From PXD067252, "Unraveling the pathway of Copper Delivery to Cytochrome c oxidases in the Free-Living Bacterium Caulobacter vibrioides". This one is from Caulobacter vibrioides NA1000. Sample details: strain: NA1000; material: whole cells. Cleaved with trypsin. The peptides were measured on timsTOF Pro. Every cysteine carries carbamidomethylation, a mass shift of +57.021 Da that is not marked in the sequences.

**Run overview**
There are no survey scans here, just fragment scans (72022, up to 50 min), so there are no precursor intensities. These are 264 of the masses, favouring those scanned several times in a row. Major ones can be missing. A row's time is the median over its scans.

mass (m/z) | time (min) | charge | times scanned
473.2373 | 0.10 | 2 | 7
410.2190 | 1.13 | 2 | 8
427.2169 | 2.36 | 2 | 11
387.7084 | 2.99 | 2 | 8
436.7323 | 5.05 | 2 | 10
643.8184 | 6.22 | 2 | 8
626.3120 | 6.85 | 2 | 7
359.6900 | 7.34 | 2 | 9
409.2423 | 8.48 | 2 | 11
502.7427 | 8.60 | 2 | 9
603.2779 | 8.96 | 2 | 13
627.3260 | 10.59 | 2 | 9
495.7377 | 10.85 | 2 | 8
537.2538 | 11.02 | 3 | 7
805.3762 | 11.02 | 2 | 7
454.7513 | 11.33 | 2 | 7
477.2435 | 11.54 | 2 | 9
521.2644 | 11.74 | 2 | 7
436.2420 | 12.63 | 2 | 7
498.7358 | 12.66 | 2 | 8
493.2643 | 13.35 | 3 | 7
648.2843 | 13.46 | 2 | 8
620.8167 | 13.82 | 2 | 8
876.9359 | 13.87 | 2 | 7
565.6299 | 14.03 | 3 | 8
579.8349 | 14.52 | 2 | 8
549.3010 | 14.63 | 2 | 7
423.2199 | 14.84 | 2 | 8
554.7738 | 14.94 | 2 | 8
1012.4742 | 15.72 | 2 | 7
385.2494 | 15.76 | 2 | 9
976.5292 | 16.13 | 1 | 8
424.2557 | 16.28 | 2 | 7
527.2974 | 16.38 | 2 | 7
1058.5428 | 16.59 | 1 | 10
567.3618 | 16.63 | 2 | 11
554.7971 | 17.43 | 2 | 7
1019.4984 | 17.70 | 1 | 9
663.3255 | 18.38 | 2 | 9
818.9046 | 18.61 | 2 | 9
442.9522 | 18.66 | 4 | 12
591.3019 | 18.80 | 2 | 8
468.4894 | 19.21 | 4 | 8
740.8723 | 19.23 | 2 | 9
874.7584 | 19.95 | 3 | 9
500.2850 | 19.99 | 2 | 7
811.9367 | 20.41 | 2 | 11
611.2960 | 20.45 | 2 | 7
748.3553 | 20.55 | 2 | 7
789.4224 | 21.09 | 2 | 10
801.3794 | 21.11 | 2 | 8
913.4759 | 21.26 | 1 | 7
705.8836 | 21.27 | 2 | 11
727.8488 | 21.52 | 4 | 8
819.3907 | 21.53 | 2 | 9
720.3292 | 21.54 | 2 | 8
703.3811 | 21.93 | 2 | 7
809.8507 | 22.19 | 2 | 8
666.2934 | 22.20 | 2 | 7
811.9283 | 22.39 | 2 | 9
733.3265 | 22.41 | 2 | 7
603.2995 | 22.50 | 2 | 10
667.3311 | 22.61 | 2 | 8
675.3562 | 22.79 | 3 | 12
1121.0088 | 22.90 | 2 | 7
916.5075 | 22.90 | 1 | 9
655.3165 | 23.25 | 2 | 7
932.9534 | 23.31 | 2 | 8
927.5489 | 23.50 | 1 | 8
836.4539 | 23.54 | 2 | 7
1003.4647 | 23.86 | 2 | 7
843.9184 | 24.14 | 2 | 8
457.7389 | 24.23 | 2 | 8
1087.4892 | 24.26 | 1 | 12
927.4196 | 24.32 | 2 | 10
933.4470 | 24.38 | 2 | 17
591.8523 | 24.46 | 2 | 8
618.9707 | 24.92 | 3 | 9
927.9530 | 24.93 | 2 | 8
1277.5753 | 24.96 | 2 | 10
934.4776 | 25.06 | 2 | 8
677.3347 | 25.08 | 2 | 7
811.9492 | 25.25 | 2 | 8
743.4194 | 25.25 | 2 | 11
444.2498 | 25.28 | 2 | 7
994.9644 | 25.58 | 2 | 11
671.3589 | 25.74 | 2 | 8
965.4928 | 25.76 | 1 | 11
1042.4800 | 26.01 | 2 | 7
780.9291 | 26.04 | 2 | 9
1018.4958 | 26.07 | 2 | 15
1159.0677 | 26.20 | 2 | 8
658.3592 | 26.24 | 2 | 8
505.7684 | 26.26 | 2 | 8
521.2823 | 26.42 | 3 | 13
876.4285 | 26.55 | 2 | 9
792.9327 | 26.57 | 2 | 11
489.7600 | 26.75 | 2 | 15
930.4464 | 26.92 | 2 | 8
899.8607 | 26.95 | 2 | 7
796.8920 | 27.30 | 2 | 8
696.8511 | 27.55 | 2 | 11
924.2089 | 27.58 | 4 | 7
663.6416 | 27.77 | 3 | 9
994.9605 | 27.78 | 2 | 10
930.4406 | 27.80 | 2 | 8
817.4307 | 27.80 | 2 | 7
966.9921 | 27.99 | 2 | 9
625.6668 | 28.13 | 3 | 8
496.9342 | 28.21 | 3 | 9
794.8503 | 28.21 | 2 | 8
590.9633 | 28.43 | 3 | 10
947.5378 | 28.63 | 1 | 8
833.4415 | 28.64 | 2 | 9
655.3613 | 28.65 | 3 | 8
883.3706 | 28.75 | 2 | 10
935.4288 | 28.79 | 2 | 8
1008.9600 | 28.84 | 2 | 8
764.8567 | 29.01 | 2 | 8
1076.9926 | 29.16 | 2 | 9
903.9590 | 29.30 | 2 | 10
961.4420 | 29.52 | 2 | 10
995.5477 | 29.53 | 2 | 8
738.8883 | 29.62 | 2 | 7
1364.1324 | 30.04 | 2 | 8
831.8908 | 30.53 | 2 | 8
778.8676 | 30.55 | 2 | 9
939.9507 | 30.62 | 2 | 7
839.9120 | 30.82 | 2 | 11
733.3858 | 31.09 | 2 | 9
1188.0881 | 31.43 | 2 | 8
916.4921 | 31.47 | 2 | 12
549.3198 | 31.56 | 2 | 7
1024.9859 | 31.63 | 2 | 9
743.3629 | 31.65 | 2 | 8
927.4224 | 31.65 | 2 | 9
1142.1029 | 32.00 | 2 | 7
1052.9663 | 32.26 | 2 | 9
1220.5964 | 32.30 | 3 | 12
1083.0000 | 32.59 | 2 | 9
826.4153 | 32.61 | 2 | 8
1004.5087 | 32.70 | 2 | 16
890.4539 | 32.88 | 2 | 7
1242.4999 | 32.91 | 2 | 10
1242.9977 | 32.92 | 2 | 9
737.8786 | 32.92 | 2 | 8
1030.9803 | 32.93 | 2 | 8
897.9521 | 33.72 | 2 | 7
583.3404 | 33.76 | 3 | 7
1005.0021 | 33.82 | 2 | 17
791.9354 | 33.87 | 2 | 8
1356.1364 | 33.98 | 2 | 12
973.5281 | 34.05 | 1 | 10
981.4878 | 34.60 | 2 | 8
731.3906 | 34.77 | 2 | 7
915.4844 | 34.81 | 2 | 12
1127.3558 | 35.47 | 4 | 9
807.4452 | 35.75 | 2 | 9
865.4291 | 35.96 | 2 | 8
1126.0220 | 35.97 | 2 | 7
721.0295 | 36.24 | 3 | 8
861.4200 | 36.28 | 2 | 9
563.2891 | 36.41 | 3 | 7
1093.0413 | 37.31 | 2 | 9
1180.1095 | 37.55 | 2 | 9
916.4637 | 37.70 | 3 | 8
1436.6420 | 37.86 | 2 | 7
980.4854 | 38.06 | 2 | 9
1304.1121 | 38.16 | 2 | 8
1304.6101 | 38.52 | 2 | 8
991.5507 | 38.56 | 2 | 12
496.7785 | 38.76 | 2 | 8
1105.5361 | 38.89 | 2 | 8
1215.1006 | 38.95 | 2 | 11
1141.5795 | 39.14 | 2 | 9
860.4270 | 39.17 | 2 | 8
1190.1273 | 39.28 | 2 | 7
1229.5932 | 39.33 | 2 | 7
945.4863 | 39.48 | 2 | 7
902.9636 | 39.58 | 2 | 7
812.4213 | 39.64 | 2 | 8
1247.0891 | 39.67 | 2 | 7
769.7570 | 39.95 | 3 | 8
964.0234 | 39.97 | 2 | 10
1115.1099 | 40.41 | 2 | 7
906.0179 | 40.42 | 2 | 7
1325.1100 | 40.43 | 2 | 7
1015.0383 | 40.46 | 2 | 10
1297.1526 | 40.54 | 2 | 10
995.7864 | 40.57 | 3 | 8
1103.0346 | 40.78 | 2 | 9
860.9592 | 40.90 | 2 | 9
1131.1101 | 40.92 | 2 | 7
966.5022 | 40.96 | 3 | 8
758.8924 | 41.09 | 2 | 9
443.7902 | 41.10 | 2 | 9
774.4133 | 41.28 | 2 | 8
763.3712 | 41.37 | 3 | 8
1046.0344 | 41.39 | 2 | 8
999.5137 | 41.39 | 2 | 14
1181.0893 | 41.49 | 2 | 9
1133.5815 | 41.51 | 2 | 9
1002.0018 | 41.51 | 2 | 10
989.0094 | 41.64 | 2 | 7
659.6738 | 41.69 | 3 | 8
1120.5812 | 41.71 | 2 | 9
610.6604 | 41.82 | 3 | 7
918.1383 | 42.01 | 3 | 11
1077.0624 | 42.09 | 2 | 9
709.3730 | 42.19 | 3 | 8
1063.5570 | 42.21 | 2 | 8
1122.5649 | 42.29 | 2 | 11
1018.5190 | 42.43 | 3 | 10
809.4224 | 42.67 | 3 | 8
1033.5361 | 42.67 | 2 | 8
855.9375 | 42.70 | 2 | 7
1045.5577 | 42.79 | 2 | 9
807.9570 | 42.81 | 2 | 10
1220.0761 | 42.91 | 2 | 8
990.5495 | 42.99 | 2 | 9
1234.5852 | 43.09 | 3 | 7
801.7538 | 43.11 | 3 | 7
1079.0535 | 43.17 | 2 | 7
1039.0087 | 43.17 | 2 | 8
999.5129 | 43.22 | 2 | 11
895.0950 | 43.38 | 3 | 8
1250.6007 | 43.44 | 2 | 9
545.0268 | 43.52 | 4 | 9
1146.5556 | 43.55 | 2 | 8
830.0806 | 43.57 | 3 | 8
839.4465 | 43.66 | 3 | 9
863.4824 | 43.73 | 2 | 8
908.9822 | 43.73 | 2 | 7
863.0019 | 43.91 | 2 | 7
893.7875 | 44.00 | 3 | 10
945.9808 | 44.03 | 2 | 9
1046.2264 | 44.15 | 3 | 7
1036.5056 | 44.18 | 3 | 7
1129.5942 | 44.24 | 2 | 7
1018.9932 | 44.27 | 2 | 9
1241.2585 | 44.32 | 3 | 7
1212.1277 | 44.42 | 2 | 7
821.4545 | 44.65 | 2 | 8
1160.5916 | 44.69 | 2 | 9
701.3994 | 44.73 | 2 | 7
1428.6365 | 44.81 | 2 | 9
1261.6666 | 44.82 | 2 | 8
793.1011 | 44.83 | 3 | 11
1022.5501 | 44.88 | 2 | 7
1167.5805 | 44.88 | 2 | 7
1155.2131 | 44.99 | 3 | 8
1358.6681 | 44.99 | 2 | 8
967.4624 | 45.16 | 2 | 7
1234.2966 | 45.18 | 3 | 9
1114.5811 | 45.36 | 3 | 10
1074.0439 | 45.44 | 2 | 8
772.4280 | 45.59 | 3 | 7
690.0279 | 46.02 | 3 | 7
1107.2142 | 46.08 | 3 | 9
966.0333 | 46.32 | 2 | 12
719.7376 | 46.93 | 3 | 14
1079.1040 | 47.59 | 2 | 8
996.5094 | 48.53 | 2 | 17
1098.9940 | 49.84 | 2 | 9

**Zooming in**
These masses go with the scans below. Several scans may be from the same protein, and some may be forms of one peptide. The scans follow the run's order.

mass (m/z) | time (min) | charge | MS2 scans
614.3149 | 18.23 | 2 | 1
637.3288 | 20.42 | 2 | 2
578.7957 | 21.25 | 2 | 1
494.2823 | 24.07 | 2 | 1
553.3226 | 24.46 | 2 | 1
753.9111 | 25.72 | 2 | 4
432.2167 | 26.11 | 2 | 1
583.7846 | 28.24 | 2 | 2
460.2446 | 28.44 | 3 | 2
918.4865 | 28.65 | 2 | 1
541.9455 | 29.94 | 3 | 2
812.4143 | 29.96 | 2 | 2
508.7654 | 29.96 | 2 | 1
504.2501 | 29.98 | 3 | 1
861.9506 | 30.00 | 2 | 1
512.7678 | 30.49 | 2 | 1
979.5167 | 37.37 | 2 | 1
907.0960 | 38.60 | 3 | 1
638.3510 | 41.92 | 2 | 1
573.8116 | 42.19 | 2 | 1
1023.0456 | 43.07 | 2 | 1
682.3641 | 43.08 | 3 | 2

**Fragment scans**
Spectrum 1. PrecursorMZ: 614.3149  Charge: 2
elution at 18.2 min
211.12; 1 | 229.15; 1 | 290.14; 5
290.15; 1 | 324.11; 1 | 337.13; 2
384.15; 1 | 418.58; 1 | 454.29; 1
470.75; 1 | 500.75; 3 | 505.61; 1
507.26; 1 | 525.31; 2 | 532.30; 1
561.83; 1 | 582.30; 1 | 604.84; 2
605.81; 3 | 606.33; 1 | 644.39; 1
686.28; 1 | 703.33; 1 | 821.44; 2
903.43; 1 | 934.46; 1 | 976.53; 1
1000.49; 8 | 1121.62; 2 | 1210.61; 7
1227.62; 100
Identified fragments:
- y2 +DR, 290.15
- y7, 903.43
- y8 +P, 1000.49
- y8^2, 500.75
- b5, 525.31
- y5-17, 686.28
- b2-17, 211.12
- precursor-17^2, 605.81
- precursor, 1227.62
Best match: ARPLSFHEDR
Match confidence: 90%
Protein: Uronate isomerase (uxaC, B8H5V4)

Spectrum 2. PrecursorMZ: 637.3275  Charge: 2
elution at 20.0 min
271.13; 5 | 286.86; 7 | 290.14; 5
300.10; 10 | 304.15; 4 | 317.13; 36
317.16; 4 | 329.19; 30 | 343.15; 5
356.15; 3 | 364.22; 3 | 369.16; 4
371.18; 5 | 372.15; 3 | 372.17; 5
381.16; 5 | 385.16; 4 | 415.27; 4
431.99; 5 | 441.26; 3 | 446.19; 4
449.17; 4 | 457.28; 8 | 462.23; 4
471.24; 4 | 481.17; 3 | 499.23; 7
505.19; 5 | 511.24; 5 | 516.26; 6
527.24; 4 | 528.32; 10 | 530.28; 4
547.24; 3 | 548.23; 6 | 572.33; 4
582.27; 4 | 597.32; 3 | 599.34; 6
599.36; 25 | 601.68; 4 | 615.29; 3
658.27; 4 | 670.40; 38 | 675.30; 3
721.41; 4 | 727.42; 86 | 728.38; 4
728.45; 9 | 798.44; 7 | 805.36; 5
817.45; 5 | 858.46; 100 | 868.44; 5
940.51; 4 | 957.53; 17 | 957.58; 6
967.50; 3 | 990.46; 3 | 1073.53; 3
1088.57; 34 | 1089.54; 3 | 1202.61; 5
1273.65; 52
Identified fragments:
- y3 +PGR, 329.19
- y4 +K, 457.28
- y5 +A, 528.32
- y6 +A, 599.36
- y7 +A, 670.40
- y8 +G, 727.42
- y8^2, 364.22
- y9 +M, 858.46
- y10 +V, 957.53
- y11 +M, 1088.57
- y12 +N, 1202.61
- b3 +ANM, 317.13
- b5 +VM, 547.24
- b7 +GA, 675.30
- y10-17, 940.51
- b3-17, 300.10
- b7-17, 658.27
- precursor, 1273.65
Best match: ANMVMGAAAKPGR
Match confidence: 99%
Protein: Short chain dehydrogenase (CCNA_02422, A0A0H3CAL7)

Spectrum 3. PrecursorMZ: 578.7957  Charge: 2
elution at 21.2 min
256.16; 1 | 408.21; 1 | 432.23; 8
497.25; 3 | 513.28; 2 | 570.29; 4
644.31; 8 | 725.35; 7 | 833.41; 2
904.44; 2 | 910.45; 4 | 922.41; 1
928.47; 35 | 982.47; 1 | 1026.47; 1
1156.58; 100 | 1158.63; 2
Identified fragments:
- y3 +WAR, 432.23
- y5 +PD, 644.31
- y7 +QR, 928.47
- b4, 513.28
- b6 +PD, 725.35
- b8 +WA, 982.47
- y8-17, 1026.47
- precursor-17^2, 570.29
- precursor, 1156.58
- int(DQRP), 497.25
Best match: LDQRPDWAR
Match confidence: 99%
Protein: Uronate isomerase (uxaC, B8H5V4)

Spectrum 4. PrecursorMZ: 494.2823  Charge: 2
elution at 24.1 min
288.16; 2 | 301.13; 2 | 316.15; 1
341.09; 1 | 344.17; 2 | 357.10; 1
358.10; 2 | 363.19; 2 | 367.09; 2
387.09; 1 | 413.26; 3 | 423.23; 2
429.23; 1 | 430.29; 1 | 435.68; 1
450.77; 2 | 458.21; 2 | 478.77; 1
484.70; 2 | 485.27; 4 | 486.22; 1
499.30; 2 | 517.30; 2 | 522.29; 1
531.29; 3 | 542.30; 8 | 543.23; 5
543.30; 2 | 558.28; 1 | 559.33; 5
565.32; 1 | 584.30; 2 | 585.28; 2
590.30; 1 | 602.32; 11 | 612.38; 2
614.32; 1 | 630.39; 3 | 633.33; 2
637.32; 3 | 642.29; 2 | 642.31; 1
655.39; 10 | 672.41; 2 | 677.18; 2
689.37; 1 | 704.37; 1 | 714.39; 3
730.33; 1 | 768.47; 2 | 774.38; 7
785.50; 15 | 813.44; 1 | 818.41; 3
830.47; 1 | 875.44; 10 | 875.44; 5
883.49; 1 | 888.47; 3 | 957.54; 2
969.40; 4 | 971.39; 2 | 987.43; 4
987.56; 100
Identified fragments:
- y3 +RVR, 430.29
- y4 +E, 559.33
- y5 +L, 672.41
- y6 +I, 785.50
- y7^2 +D, 450.77
- b3 +SDI, 316.15
- b4 +L, 429.23
- b5 +E, 558.28
- b6 +R, 714.39
- b7 +V, 813.44
- y3-17, 413.26
- y4-17, 542.30
- y5-17, 655.39
- y6-17, 768.47
- y7-17, 883.49
- a3, 288.16
- precursor-18^2, 485.27
- precursor, 987.56
Best match: SDILERVR
Match confidence: 99%
Protein: Acyl carrier protein (acpP, B8GVP4)

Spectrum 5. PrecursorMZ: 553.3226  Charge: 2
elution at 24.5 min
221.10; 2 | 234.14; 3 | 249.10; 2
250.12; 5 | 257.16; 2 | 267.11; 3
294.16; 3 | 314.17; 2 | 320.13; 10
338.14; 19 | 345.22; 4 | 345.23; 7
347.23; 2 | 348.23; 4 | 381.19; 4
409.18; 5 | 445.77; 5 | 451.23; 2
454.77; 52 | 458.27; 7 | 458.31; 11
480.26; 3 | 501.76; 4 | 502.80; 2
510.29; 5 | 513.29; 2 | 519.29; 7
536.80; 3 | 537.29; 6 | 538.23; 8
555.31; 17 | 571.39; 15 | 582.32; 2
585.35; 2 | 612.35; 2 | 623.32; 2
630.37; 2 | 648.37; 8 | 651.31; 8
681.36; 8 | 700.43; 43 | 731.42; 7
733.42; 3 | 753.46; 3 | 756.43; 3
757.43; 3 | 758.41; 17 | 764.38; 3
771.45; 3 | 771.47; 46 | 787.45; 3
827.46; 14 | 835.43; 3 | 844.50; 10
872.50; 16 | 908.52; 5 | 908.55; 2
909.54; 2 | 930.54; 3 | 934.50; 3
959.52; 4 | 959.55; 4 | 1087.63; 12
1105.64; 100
Identified fragments:
- y2 +SK, 234.14
- y3 +L, 347.23
- y6 +PGF, 648.37
- y9^2 +TVR, 502.80
- b4, 458.27
- b6 +PG, 612.35
- b8 +FL, 872.50
- b9 +S, 959.52
- b9^2, 480.26
- y6-18, 630.37
- y7-17, 787.45
- a8, 844.50
- precursor, 1105.64
Best match: TTVRPGFLSK
Match confidence: 90%
Protein: Short chain dehydrogenase (CCNA_02422, A0A0H3CAL7)

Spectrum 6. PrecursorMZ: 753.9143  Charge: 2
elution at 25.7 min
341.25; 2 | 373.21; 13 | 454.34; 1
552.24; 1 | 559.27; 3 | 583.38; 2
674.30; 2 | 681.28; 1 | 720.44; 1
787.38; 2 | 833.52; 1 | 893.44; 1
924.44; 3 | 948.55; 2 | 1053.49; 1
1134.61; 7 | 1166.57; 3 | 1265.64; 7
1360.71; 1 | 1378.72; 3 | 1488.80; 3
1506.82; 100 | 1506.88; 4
Identified fragments:
- y3 +PEK, 373.21
- y5 +AD, 559.27
- y6 +D, 674.30
- y7 +L, 787.38
- y8 +H, 924.44
- y9 +E, 1053.49
- y10 +I, 1166.57
- y11 +V, 1265.64
- y12 +I, 1378.72
- b3 +KIV, 341.25
- b4 +I, 454.34
- b5 +E, 583.38
- b6 +H, 720.44
- b7 +L, 833.52
- b8 +D, 948.55
- b10 +AD, 1134.61
- b12 +PE, 1360.71
- precursor, 1506.82
Best match: KIVIEHLDADPEK
Match confidence: 99%
Protein: Acyl carrier protein (acpP, B8GVP4)

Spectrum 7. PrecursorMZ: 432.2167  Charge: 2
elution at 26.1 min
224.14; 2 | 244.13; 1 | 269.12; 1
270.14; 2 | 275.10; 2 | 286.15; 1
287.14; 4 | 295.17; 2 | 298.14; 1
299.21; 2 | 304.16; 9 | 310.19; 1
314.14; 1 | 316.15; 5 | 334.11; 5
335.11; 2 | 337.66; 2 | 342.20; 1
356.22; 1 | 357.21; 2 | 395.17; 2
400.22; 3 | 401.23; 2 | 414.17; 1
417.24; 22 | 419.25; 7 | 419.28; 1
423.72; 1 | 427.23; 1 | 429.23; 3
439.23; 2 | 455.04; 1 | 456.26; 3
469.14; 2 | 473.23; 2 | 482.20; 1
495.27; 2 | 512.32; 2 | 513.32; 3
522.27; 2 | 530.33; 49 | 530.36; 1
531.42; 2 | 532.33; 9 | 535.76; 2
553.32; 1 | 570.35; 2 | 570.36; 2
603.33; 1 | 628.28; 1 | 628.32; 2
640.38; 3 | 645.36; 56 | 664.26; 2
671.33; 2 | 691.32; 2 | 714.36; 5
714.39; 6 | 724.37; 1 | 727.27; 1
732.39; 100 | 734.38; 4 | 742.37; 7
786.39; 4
Identified fragments:
- y2 +ER, 304.16
- y3 +L, 417.24
- y4 +I, 530.33
- y5 +D, 645.36
- y6 +S, 732.39
- b3 +MSD, 334.11
- y2-18, 286.15
- y2-17, 287.14
- y3-17, 400.22
- y4-18, 512.32
- y5-17, 628.32
- y6-18, 714.39
- int(ILE), 356.22
Best match: MSDILER
Match confidence: 99%
Protein: Acyl carrier protein (acpP, B8GVP4)

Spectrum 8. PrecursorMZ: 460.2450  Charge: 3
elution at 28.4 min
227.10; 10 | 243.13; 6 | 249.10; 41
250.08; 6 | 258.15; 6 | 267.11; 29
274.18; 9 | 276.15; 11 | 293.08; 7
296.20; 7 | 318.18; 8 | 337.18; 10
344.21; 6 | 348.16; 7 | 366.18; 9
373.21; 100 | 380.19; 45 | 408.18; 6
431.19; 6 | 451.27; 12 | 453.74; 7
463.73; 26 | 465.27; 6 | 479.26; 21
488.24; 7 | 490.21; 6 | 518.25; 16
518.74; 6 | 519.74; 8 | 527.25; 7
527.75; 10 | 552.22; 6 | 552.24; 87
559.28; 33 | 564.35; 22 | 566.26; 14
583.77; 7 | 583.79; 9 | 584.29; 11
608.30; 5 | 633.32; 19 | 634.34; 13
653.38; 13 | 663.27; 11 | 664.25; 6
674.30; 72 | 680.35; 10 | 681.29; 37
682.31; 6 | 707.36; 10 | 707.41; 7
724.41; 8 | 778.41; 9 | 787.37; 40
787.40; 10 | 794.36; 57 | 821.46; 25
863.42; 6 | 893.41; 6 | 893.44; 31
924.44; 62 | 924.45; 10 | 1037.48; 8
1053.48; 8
Relative to scan 6, the neutral mass is about 128.10 Da lighter. Shared peaks include scan 6's y3, y5, y6, y7, y8 and y9.
Identified fragments:
- y2 +EK, 276.15
- y3 +P, 373.21
- y4 +D, 488.24
- y5 +A, 559.28
- y6 +D, 674.30
- y7 +L, 787.37
- y8 +H, 924.44
- y9 +E, 1053.48
- y9^2, 527.25
- y10^2 +I, 583.79
- y11^2 +V, 633.32
- y2-18, 258.15
- y9-18^2, 518.25
- y9-17^2, 518.74
- b6-18^2, 344.21
- int(HLD), 366.18
- int(IEH), 380.19
- y10^2 isotope, 584.29
Best match: IVIEHLDADPEK
Match confidence: 99%
Protein: Acyl carrier protein (acpP, B8GVP4)

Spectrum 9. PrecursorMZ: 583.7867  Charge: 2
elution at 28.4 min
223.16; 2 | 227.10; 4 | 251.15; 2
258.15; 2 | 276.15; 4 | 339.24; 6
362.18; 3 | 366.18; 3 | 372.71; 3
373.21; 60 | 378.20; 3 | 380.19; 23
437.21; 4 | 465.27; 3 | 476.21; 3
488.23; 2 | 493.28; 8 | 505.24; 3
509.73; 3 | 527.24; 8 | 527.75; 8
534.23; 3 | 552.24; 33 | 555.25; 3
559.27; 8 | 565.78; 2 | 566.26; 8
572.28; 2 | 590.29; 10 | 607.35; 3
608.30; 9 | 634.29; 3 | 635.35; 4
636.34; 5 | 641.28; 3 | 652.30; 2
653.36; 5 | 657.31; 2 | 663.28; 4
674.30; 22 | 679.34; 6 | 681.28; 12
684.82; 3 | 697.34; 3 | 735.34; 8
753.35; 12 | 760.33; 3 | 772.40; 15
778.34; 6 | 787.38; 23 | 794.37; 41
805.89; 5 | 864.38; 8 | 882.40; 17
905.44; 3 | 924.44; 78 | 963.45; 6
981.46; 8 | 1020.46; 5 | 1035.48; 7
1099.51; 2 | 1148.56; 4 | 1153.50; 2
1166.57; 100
Compared with scan 8, the neutral mass is about 212.15 Da lighter. Recurring here: scan 8's y2, y3, y4, y5, y6, y7, y8 and y9^2.
Identified fragments:
- y2 +EK, 276.15
- y3 +P, 373.21
- y4 +D, 488.23
- y5 +A, 559.27
- y6 +D, 674.30
- y7 +L, 787.38
- y8 +H, 924.44
- y9^2 +E, 527.24
- b3 +IEH, 380.19
- b4 +L, 493.28
- b5 +D, 608.30
- b6 +A, 679.34
- b7 +D, 794.37
- b9 +PE, 1020.46
- y2-18, 258.15
- y9-18, 1035.48
- b3-18, 362.18
- b5-18, 590.29
- precursor, 1166.57
- int(PE), 227.10
- int(HLDA), 437.21
Best match: IEHLDADPEK
Match confidence: 99%
Protein: Acyl carrier protein (acpP, B8GVP4)

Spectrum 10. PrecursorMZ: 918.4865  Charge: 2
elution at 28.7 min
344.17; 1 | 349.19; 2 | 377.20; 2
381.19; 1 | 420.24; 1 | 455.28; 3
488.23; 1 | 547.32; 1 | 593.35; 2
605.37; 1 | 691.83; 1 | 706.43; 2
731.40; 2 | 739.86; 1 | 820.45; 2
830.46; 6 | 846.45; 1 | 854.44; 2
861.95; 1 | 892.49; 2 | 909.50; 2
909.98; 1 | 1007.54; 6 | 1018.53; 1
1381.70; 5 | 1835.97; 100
Against scan 8, the neutral mass is about 457.25 Da heavier. Shifted by that mass, divided by the ion's charge: that scan's y3 to 830.46 (y7 here), y8 to 1381.70 (y12 here), y11^2 to 861.95 (y15^2 here).
Identified fragments:
- y3 +TEK, 377.20
- y7, 830.46
- y12, 1381.70
- y15^2 +VIE, 861.95
- b4, 455.28
- b7 +HLD, 820.45
- precursor-17^2, 909.98
- precursor, 1835.97
Best match: IVIEHLDADPEKVTEK
Match confidence: 90%
Protein: Acyl carrier protein (acpP, B8GVP4)

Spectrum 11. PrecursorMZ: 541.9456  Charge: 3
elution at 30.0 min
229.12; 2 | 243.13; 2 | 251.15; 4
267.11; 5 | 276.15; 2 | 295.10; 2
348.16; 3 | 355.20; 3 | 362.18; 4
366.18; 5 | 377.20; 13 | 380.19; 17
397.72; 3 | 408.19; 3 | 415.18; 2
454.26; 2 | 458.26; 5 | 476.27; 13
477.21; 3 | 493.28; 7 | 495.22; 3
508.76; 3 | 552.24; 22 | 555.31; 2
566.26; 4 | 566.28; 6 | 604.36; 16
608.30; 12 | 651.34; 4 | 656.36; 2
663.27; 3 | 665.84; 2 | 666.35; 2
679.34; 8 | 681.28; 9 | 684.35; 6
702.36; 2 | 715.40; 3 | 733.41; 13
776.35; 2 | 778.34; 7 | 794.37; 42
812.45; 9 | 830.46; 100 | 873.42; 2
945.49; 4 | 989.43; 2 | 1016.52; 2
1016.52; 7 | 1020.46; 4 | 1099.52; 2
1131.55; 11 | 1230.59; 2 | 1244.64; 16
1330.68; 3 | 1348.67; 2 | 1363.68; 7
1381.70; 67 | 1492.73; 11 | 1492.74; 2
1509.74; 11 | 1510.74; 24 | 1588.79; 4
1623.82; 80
Compared with scan 10, the neutral mass is about 212.14 Da lighter. Recurring here: that scan's y3, y7 and y12. Moved by the same mass: scan 10's b4 to 243.13 (b2 here), b7 to 608.30 (b5 here).
Identified fragments:
- y2 +EK, 276.15
- y3 +T, 377.20
- y4 +V, 476.27
- y5 +K, 604.36
- y6 +E, 733.41
- y7 +P, 830.46
- y8 +D, 945.49
- y9 +A, 1016.52
- y9^2, 508.76
- y10 +D, 1131.55
- y10^2, 566.28
- y11 +L, 1244.64
- y12 +H, 1381.70
- y13 +E, 1510.74
- b2 +IE, 243.13
- b3 +H, 380.19
- b4 +L, 493.28
- b5 +D, 608.30
- b6 +A, 679.34
- b7 +D, 794.37
- b9 +PE, 1020.46
- b12 +KVT, 1348.67
- y4-18, 458.26
- y6-18, 715.40
- y7-18, 812.45
- y12-18, 1363.68
- y13-18, 1492.73
- b3-18, 362.18
- b7-18, 776.35
- b11-17, 1230.59
- a6, 651.34
- precursor, 1623.82
- int(LD), 229.12
- int(EH), 267.11
- int(PEK), 355.20
- int(HLD), 366.18
- int(LDAD), 415.18
- int(PEKV), 454.26
- int(EHLD), 495.22
- int(PEKVT), 555.31
- int(PEKVTE), 684.35
Best match: IEHLDADPEKVTEK
Match confidence: 99%
Protein: Acyl carrier protein (acpP, B8GVP4)

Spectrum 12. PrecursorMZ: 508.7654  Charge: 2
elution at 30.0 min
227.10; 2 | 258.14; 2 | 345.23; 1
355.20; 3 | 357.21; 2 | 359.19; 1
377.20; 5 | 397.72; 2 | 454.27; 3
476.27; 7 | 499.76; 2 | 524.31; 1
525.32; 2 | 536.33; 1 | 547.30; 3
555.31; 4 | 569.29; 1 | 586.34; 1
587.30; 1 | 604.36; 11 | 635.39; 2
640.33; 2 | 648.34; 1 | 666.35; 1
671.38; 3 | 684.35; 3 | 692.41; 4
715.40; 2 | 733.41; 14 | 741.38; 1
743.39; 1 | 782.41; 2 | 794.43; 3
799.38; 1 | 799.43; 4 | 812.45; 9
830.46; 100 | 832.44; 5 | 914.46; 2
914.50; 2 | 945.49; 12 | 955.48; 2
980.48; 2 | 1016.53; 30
Compared with scan 11, the neutral mass is about 607.30 Da lighter. Shared peaks include that scan's y3, y4, y5, y6, y7 and y8. Moved by the same mass: scan 11's b12 to 741.38 (b7 here).
Identified fragments:
- y3 +TEK, 377.20
- y4 +V, 476.27
- y5 +K, 604.36
- y6 +E, 733.41
- y7 +P, 830.46
- y8 +D, 945.49
- b6, 640.33
- b7 +T, 741.38
- y2-18, 258.14
- y3-18, 359.19
- y6-18, 715.40
- y7-18, 812.45
- precursor-18^2, 499.76
- precursor, 1016.53
- int(PEK), 355.20
- int(EKV), 357.21
- int(PEKV), 454.27
- int(PEKVT), 555.31
- int(PEKVTE), 684.35
Best match: ADPEKVTEK
Match confidence: 99%
Protein: Acyl carrier protein (acpP, B8GVP4)

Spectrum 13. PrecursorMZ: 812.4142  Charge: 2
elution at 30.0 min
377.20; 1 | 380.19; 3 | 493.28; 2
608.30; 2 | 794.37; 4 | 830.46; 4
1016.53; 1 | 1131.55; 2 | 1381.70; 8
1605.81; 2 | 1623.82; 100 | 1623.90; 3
Same neutral mass as scan 11, at another charge and at about the same time. The peaks in common include that scan's b4, b5, b7, y3, y7, y9, y10 and y12.
Identified fragments:
- y3 +TEK, 377.20
- y7, 830.46
- y9 +AD, 1016.53
- y10 +D, 1131.55
- y12 +HL, 1381.70
- b3 +IEH, 380.19
- b4 +L, 493.28
- b5 +D, 608.30
- b7 +AD, 794.37
- precursor, 1623.82
Best match: IEHLDADPEKVTEK
Match confidence: 90%
Protein: Acyl carrier protein (acpP, B8GVP4)

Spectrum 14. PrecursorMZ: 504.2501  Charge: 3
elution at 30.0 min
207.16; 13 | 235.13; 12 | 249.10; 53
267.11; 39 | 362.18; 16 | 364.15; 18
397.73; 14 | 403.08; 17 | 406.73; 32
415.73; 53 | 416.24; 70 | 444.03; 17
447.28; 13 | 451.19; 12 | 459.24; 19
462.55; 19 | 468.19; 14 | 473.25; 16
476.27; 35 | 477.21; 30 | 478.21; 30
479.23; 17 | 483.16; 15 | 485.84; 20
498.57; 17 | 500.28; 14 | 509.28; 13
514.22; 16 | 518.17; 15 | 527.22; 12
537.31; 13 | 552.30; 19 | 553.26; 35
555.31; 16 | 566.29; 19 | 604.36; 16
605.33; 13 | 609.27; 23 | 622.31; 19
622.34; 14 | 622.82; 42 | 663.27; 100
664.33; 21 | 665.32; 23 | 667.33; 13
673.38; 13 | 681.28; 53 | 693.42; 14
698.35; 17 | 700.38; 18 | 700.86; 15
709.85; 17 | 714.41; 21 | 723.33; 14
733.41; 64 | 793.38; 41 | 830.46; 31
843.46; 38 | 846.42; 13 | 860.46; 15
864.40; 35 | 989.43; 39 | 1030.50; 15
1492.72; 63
Against scan 13, this peptide measures about 113.09 Da lighter. Shared peaks include scan 13's y7. Moved by the same mass: scan 13's b3 to 267.11 (b2 here), b7 to 681.28 (b6 here).
Identified fragments:
- y4, 476.27
- y5 +K, 604.36
- y6 +E, 733.41
- y7 +P, 830.46
- y7^2, 415.73
- y8^2 +D, 473.25
- y10^2 +DA, 566.29
- y11^2 +L, 622.82
- b2 +EH, 267.11
- b6, 681.28
- y4-17, 459.24
- y7-18^2, 406.73
- b2-18, 249.10
- b3-18, 362.18
- b4-18, 477.21
- b6-18, 663.27
- precursor-17^3, 498.57
- int(PEKVT), 555.31
Best match: EHLDADPEKVTEK
Match confidence: 99%
Protein: Acyl carrier protein (acpP, B8GVP4)

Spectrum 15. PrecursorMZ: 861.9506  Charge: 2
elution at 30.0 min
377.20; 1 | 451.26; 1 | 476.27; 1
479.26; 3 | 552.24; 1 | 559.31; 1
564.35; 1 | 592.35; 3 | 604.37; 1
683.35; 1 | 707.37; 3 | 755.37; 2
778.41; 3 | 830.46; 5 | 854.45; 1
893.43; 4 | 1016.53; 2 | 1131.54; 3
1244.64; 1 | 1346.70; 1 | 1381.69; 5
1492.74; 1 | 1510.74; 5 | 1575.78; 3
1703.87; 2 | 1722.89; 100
Compared with scan 11, this peptide measures about 99.07 Da heavier. Recurring here: scan 11's y4, y5, y7, y9, y10, y11, y12 and y13. Moved by the same mass: scan 11's b3 to 479.26 (b4 here), b4 to 592.35 (b5 here), b5 to 707.37 (b6 here), b6 to 778.41 (b7 here), b7 to 893.43 (b8 here).
Identified fragments:
- y3 +TEK, 377.20
- y4 +V, 476.27
- y5 +K, 604.37
- y7 +PE, 830.46
- y9 +AD, 1016.53
- y10 +D, 1131.54
- y11 +L, 1244.64
- y12 +H, 1381.69
- y13 +E, 1510.74
- b4, 479.26
- b5 +L, 592.35
- b6 +D, 707.37
- b7 +A, 778.41
- b8 +D, 893.43
- b12, 1346.70
- y13-18, 1492.74
- a4, 451.26
- a5, 564.35
- precursor, 1722.89
Best match: VIEHLDADPEKVTEK
Match confidence: 99%
Protein: Acyl carrier protein (acpP, B8GVP4)

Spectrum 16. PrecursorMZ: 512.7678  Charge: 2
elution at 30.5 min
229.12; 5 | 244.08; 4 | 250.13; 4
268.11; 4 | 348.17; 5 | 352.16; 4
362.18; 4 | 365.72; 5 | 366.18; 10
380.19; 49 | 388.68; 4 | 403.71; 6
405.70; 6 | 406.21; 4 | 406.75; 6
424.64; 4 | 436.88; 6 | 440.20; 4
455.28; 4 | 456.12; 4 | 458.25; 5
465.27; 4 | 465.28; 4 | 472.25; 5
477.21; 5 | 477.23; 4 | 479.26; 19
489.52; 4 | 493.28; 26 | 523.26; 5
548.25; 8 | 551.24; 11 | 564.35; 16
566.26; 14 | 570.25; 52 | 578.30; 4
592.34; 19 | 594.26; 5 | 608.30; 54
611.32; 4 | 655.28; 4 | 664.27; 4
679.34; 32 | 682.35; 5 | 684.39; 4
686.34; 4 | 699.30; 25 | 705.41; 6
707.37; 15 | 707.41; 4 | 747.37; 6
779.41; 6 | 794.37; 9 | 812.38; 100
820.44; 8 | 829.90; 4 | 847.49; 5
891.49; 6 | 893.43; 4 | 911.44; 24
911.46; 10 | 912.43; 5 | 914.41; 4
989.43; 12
Identified fragments:
- y5, 570.25
- y6 +E, 699.30
- y7 +I, 812.38
- y8 +V, 911.44
- b5, 592.34
- b8 +LDA, 891.49
- y7-18, 794.37
- y8-18, 893.43
- int(IEH-18), 362.18
- int(HLD), 366.18
- int(IEH), 380.19
- int(VIEH), 479.26
- int(IEHL), 493.28
Best match: IVIEHLDAD
Match confidence: 98%
Protein: Acyl carrier protein (acpP, B8GVP4)

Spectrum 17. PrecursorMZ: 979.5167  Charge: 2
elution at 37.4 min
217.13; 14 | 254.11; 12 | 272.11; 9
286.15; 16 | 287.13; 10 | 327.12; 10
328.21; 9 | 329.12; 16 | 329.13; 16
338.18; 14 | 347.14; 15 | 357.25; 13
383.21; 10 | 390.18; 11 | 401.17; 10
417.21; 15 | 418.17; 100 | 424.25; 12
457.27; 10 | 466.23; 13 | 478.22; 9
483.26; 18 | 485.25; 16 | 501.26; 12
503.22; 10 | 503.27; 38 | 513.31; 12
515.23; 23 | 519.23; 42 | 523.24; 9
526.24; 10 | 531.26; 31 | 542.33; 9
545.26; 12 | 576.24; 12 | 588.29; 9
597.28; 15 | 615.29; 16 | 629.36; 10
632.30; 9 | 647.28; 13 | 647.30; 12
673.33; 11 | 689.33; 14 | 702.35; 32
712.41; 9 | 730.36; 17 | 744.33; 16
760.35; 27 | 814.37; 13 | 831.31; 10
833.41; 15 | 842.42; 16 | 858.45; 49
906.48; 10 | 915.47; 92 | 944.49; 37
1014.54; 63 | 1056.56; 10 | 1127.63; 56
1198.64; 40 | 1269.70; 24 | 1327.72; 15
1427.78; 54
Identified fragments:
- y3 +PIK, 357.25
- y5 +GQ, 542.33
- y6 +C, 702.35
- y8 +GV, 858.45
- y9 +G, 915.47
- y10 +V, 1014.54
- y11 +I, 1127.63
- y12 +A, 1198.64
- y13 +A, 1269.70
- y15 +TG, 1427.78
- b3 +MTN, 347.14
- b4 +A, 418.17
- b5 +I, 531.26
- b6 +T, 632.30
- b7 +G, 689.33
- b8 +A, 760.35
- b10 +AI, 944.49
- b3-18, 329.12
- b6-17, 615.29
- b9-17, 814.37
- a4, 390.18
- a5, 503.27
- int(TNA), 287.13
Best match: MTNAITGAAIVGGVCGQPIK
Match confidence: 99%
Protein: Shikimate dehydrogenase (NADP(+)) (aroE, B8GWW0)

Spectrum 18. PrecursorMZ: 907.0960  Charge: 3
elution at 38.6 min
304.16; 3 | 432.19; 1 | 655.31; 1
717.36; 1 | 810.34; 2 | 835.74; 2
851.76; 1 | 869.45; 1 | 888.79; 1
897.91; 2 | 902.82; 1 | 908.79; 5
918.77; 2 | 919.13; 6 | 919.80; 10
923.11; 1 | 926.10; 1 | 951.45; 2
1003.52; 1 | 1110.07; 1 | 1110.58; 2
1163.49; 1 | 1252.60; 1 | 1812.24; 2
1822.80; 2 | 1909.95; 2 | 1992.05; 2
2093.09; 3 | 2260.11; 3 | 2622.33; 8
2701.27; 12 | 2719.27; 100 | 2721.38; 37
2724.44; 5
Identified fragments:
- y2 +ER, 304.16
- y20, 2260.11
- b8, 810.34
- b18, 1909.95
- precursor, 2719.27
Best match: ESGWGGHVITAYRPDAVIDFEDER
Match confidence: 60%
Protein: Uronate isomerase (uxaC, B8H5V4), if the peptide is right

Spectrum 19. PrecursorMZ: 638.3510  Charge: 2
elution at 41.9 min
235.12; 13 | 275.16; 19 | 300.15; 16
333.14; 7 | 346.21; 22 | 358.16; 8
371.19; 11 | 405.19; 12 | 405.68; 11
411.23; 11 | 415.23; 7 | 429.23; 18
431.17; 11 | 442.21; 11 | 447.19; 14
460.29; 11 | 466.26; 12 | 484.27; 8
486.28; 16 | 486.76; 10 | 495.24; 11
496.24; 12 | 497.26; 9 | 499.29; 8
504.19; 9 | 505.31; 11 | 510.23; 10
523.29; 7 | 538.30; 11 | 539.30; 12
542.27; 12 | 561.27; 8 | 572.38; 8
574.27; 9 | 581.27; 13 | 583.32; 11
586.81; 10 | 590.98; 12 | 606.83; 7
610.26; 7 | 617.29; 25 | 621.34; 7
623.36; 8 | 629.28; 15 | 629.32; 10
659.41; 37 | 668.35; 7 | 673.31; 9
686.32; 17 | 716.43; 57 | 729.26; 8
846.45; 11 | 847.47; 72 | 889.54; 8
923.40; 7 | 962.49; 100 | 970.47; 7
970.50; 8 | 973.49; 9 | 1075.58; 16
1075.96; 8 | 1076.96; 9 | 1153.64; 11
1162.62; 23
Identified fragments:
- y7, 847.47
- y8 +D, 962.49
- y10 +TV, 1162.62
- b4, 429.23
- y7-18^2, 415.23
- b4-18, 411.23
- b9-18, 970.50
Best match: LTVDGLEM[Oxidation]LLR
Match confidence: 30%
Protein: a variant or close relative of Shikimate dehydrogenase (NADP(+)) (aroE, B8GWW0), if the peptide is right

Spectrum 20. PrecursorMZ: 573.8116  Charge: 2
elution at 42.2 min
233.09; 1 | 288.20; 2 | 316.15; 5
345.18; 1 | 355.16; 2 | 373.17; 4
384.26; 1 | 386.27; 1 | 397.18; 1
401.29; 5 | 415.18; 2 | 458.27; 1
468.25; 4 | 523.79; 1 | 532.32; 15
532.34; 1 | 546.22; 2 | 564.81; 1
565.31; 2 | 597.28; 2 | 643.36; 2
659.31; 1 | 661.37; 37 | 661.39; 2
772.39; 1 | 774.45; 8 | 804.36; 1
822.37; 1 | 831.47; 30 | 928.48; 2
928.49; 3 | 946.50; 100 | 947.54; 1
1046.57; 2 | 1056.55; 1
Identified fragments:
- y2 +LR, 288.20
- y3 +L, 401.29
- y4 +M, 532.32
- y5 +E, 661.37
- y6 +L, 774.45
- y7 +G, 831.47
- y8 +D, 946.50
- b3 +TVD, 316.15
- b4 +G, 373.17
- y3-17, 384.26
- y5-18, 643.36
- y8-18, 928.49
- b4-18, 355.16
- b5-18, 468.25
- b6-18, 597.28
- a4, 345.18
- precursor-18^2, 564.81
Best match: TVDGLEMLLR
Match confidence: 99%
Protein: Shikimate dehydrogenase (NADP(+)) (aroE, B8GWW0)

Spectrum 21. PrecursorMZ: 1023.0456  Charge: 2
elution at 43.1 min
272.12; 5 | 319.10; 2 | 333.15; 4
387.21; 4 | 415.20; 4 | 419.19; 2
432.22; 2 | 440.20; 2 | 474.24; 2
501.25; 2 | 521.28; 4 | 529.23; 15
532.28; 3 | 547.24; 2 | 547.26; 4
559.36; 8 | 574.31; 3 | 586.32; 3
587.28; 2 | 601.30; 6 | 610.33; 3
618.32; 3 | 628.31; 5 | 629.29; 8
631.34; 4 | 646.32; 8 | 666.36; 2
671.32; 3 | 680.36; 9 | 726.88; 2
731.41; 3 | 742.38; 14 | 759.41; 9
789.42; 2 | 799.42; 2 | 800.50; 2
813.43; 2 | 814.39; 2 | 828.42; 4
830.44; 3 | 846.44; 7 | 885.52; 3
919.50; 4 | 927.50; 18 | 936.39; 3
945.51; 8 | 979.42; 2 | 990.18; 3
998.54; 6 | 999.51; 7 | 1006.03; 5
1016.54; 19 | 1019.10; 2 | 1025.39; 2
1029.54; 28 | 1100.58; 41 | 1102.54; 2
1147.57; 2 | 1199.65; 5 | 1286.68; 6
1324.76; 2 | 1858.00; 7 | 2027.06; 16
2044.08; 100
Identified fragments:
- y5, 521.28
- y11, 1029.54
- y12 +A, 1100.58
- y13 +V, 1199.65
- y14 +S, 1286.68
- b3 +QFG, 333.15
- b4 +V, 432.22
- b5 +D, 547.26
- b6 +V, 646.32
- b7 +I, 759.41
- b8 +S, 846.44
- b9 +V, 945.51
- b10 +A, 1016.54
- b4-17, 415.20
- b5-18, 529.23
- b6-18, 628.31
- b6-17, 629.29
- b7-17, 742.38
- b8-18, 828.42
- b9-18, 927.50
- b10-18, 998.54
- b10-17, 999.51
- a6, 618.32
- a7, 731.41
- int(GVD), 272.12
- int(FGVD), 419.19
Best match: QFGVDVISVAPGPVASGFAAR
Match confidence: 90%
Protein: Short chain dehydrogenase (CCNA_02422, A0A0H3CAL7)

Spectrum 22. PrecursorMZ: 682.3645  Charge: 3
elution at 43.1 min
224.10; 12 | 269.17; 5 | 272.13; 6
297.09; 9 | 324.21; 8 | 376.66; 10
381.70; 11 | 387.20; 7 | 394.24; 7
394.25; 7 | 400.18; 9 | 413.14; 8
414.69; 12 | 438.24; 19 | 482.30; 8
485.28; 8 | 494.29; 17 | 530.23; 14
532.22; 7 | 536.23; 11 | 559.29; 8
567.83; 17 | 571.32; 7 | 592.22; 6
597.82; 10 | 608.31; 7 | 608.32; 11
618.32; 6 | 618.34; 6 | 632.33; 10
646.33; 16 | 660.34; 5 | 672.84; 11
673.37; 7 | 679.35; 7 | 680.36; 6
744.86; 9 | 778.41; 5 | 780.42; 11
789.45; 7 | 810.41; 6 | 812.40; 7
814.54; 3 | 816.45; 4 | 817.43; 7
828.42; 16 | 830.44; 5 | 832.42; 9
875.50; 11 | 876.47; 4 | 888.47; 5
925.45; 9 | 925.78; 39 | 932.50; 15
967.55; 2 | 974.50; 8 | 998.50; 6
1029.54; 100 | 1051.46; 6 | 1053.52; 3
Identified fragments:
- y6, 608.31
- y7 +A, 679.35
- y8 +V, 778.41
- y9^2 +P, 438.24
- y10 +G, 932.50
- y11 +P, 1029.54
- b6, 646.33
- y19-18^2, 876.47
- b5-17, 530.23
- b8-18, 828.42
- a6, 618.32
- int(GVD), 272.13
- int(PVASGF), 559.29
Best match: QFGVDVISVAPGPVASGFAAR
Match confidence: 90%
Protein: Short chain dehydrogenase (CCNA_02422, A0A0H3CAL7)

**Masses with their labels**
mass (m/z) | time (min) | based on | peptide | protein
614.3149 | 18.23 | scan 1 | ARPLSFHEDR | uxaC
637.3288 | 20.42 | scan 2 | ANMVMGAAAKPGR | Short chain dehydrogenase (A0A0H3CAL7)
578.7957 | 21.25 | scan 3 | LDQRPDWAR | uxaC
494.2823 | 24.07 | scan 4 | SDILERVR | acpP
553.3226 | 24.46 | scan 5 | TTVRPGFLSK | Short chain dehydrogenase (A0A0H3CAL7)
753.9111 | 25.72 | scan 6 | KIVIEHLDADPEK | acpP
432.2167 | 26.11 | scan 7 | MSDILER | acpP
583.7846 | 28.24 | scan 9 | IEHLDADPEK | acpP
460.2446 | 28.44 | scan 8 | IVIEHLDADPEK | acpP
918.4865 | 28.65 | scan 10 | IVIEHLDADPEKVTEK | acpP
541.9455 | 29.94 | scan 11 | IEHLDADPEKVTEK | acpP
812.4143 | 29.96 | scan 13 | IEHLDADPEKVTEK | acpP
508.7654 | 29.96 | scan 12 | ADPEKVTEK | acpP
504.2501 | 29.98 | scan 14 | EHLDADPEKVTEK | acpP
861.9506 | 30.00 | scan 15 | VIEHLDADPEKVTEK | acpP
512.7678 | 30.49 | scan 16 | IVIEHLDAD | acpP
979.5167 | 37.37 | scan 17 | MTNAITGAAIVGGVCGQPIK | aroE
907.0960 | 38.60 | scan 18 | ESGWGGHVITAYRPDAVIDFEDER (uncertain) | uxaC, if the peptide is right
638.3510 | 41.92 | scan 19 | LTVDGLEM[Oxidation]LLR (only a guess) | a variant or close relative of aroE, if the peptide is right
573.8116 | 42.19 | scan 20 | TVDGLEMLLR | aroE
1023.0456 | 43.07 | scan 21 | QFGVDVISVAPGPVASGFAAR | Short chain dehydrogenase (A0A0H3CAL7)
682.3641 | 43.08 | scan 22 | QFGVDVISVAPGPVASGFAAR | Short chain dehydrogenase (A0A0H3CAL7)

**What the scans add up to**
- Scans 1 and 3: 2 peptides of Uronate isomerase (uxaC, B8H5V4). These scans cover residues 2-11 and 470-478 of its 487 residues. Scan 18 may belong here too.
- Scans 2, 5, 21 and 22: 3 peptides of Short chain dehydrogenase (CCNA_02422, A0A0H3CAL7). These scans cover residues 181-214 and 227-236 of its 275 residues.
- Scans 4, 6, 7, 8, 9, 10, 11, 12, 13, 14, 15 and 16: 11 peptides of Acyl carrier protein (acpP, B8GVP4). These scans cover residues 1-26 of its 78 residues.
- Scans 17 and 20: 2 peptides of Shikimate dehydrogenase (NADP(+)) (aroE, B8GWW0). These scans cover residues 1-20 and 245-254 of its 285 residues. Scan 19 may belong here too.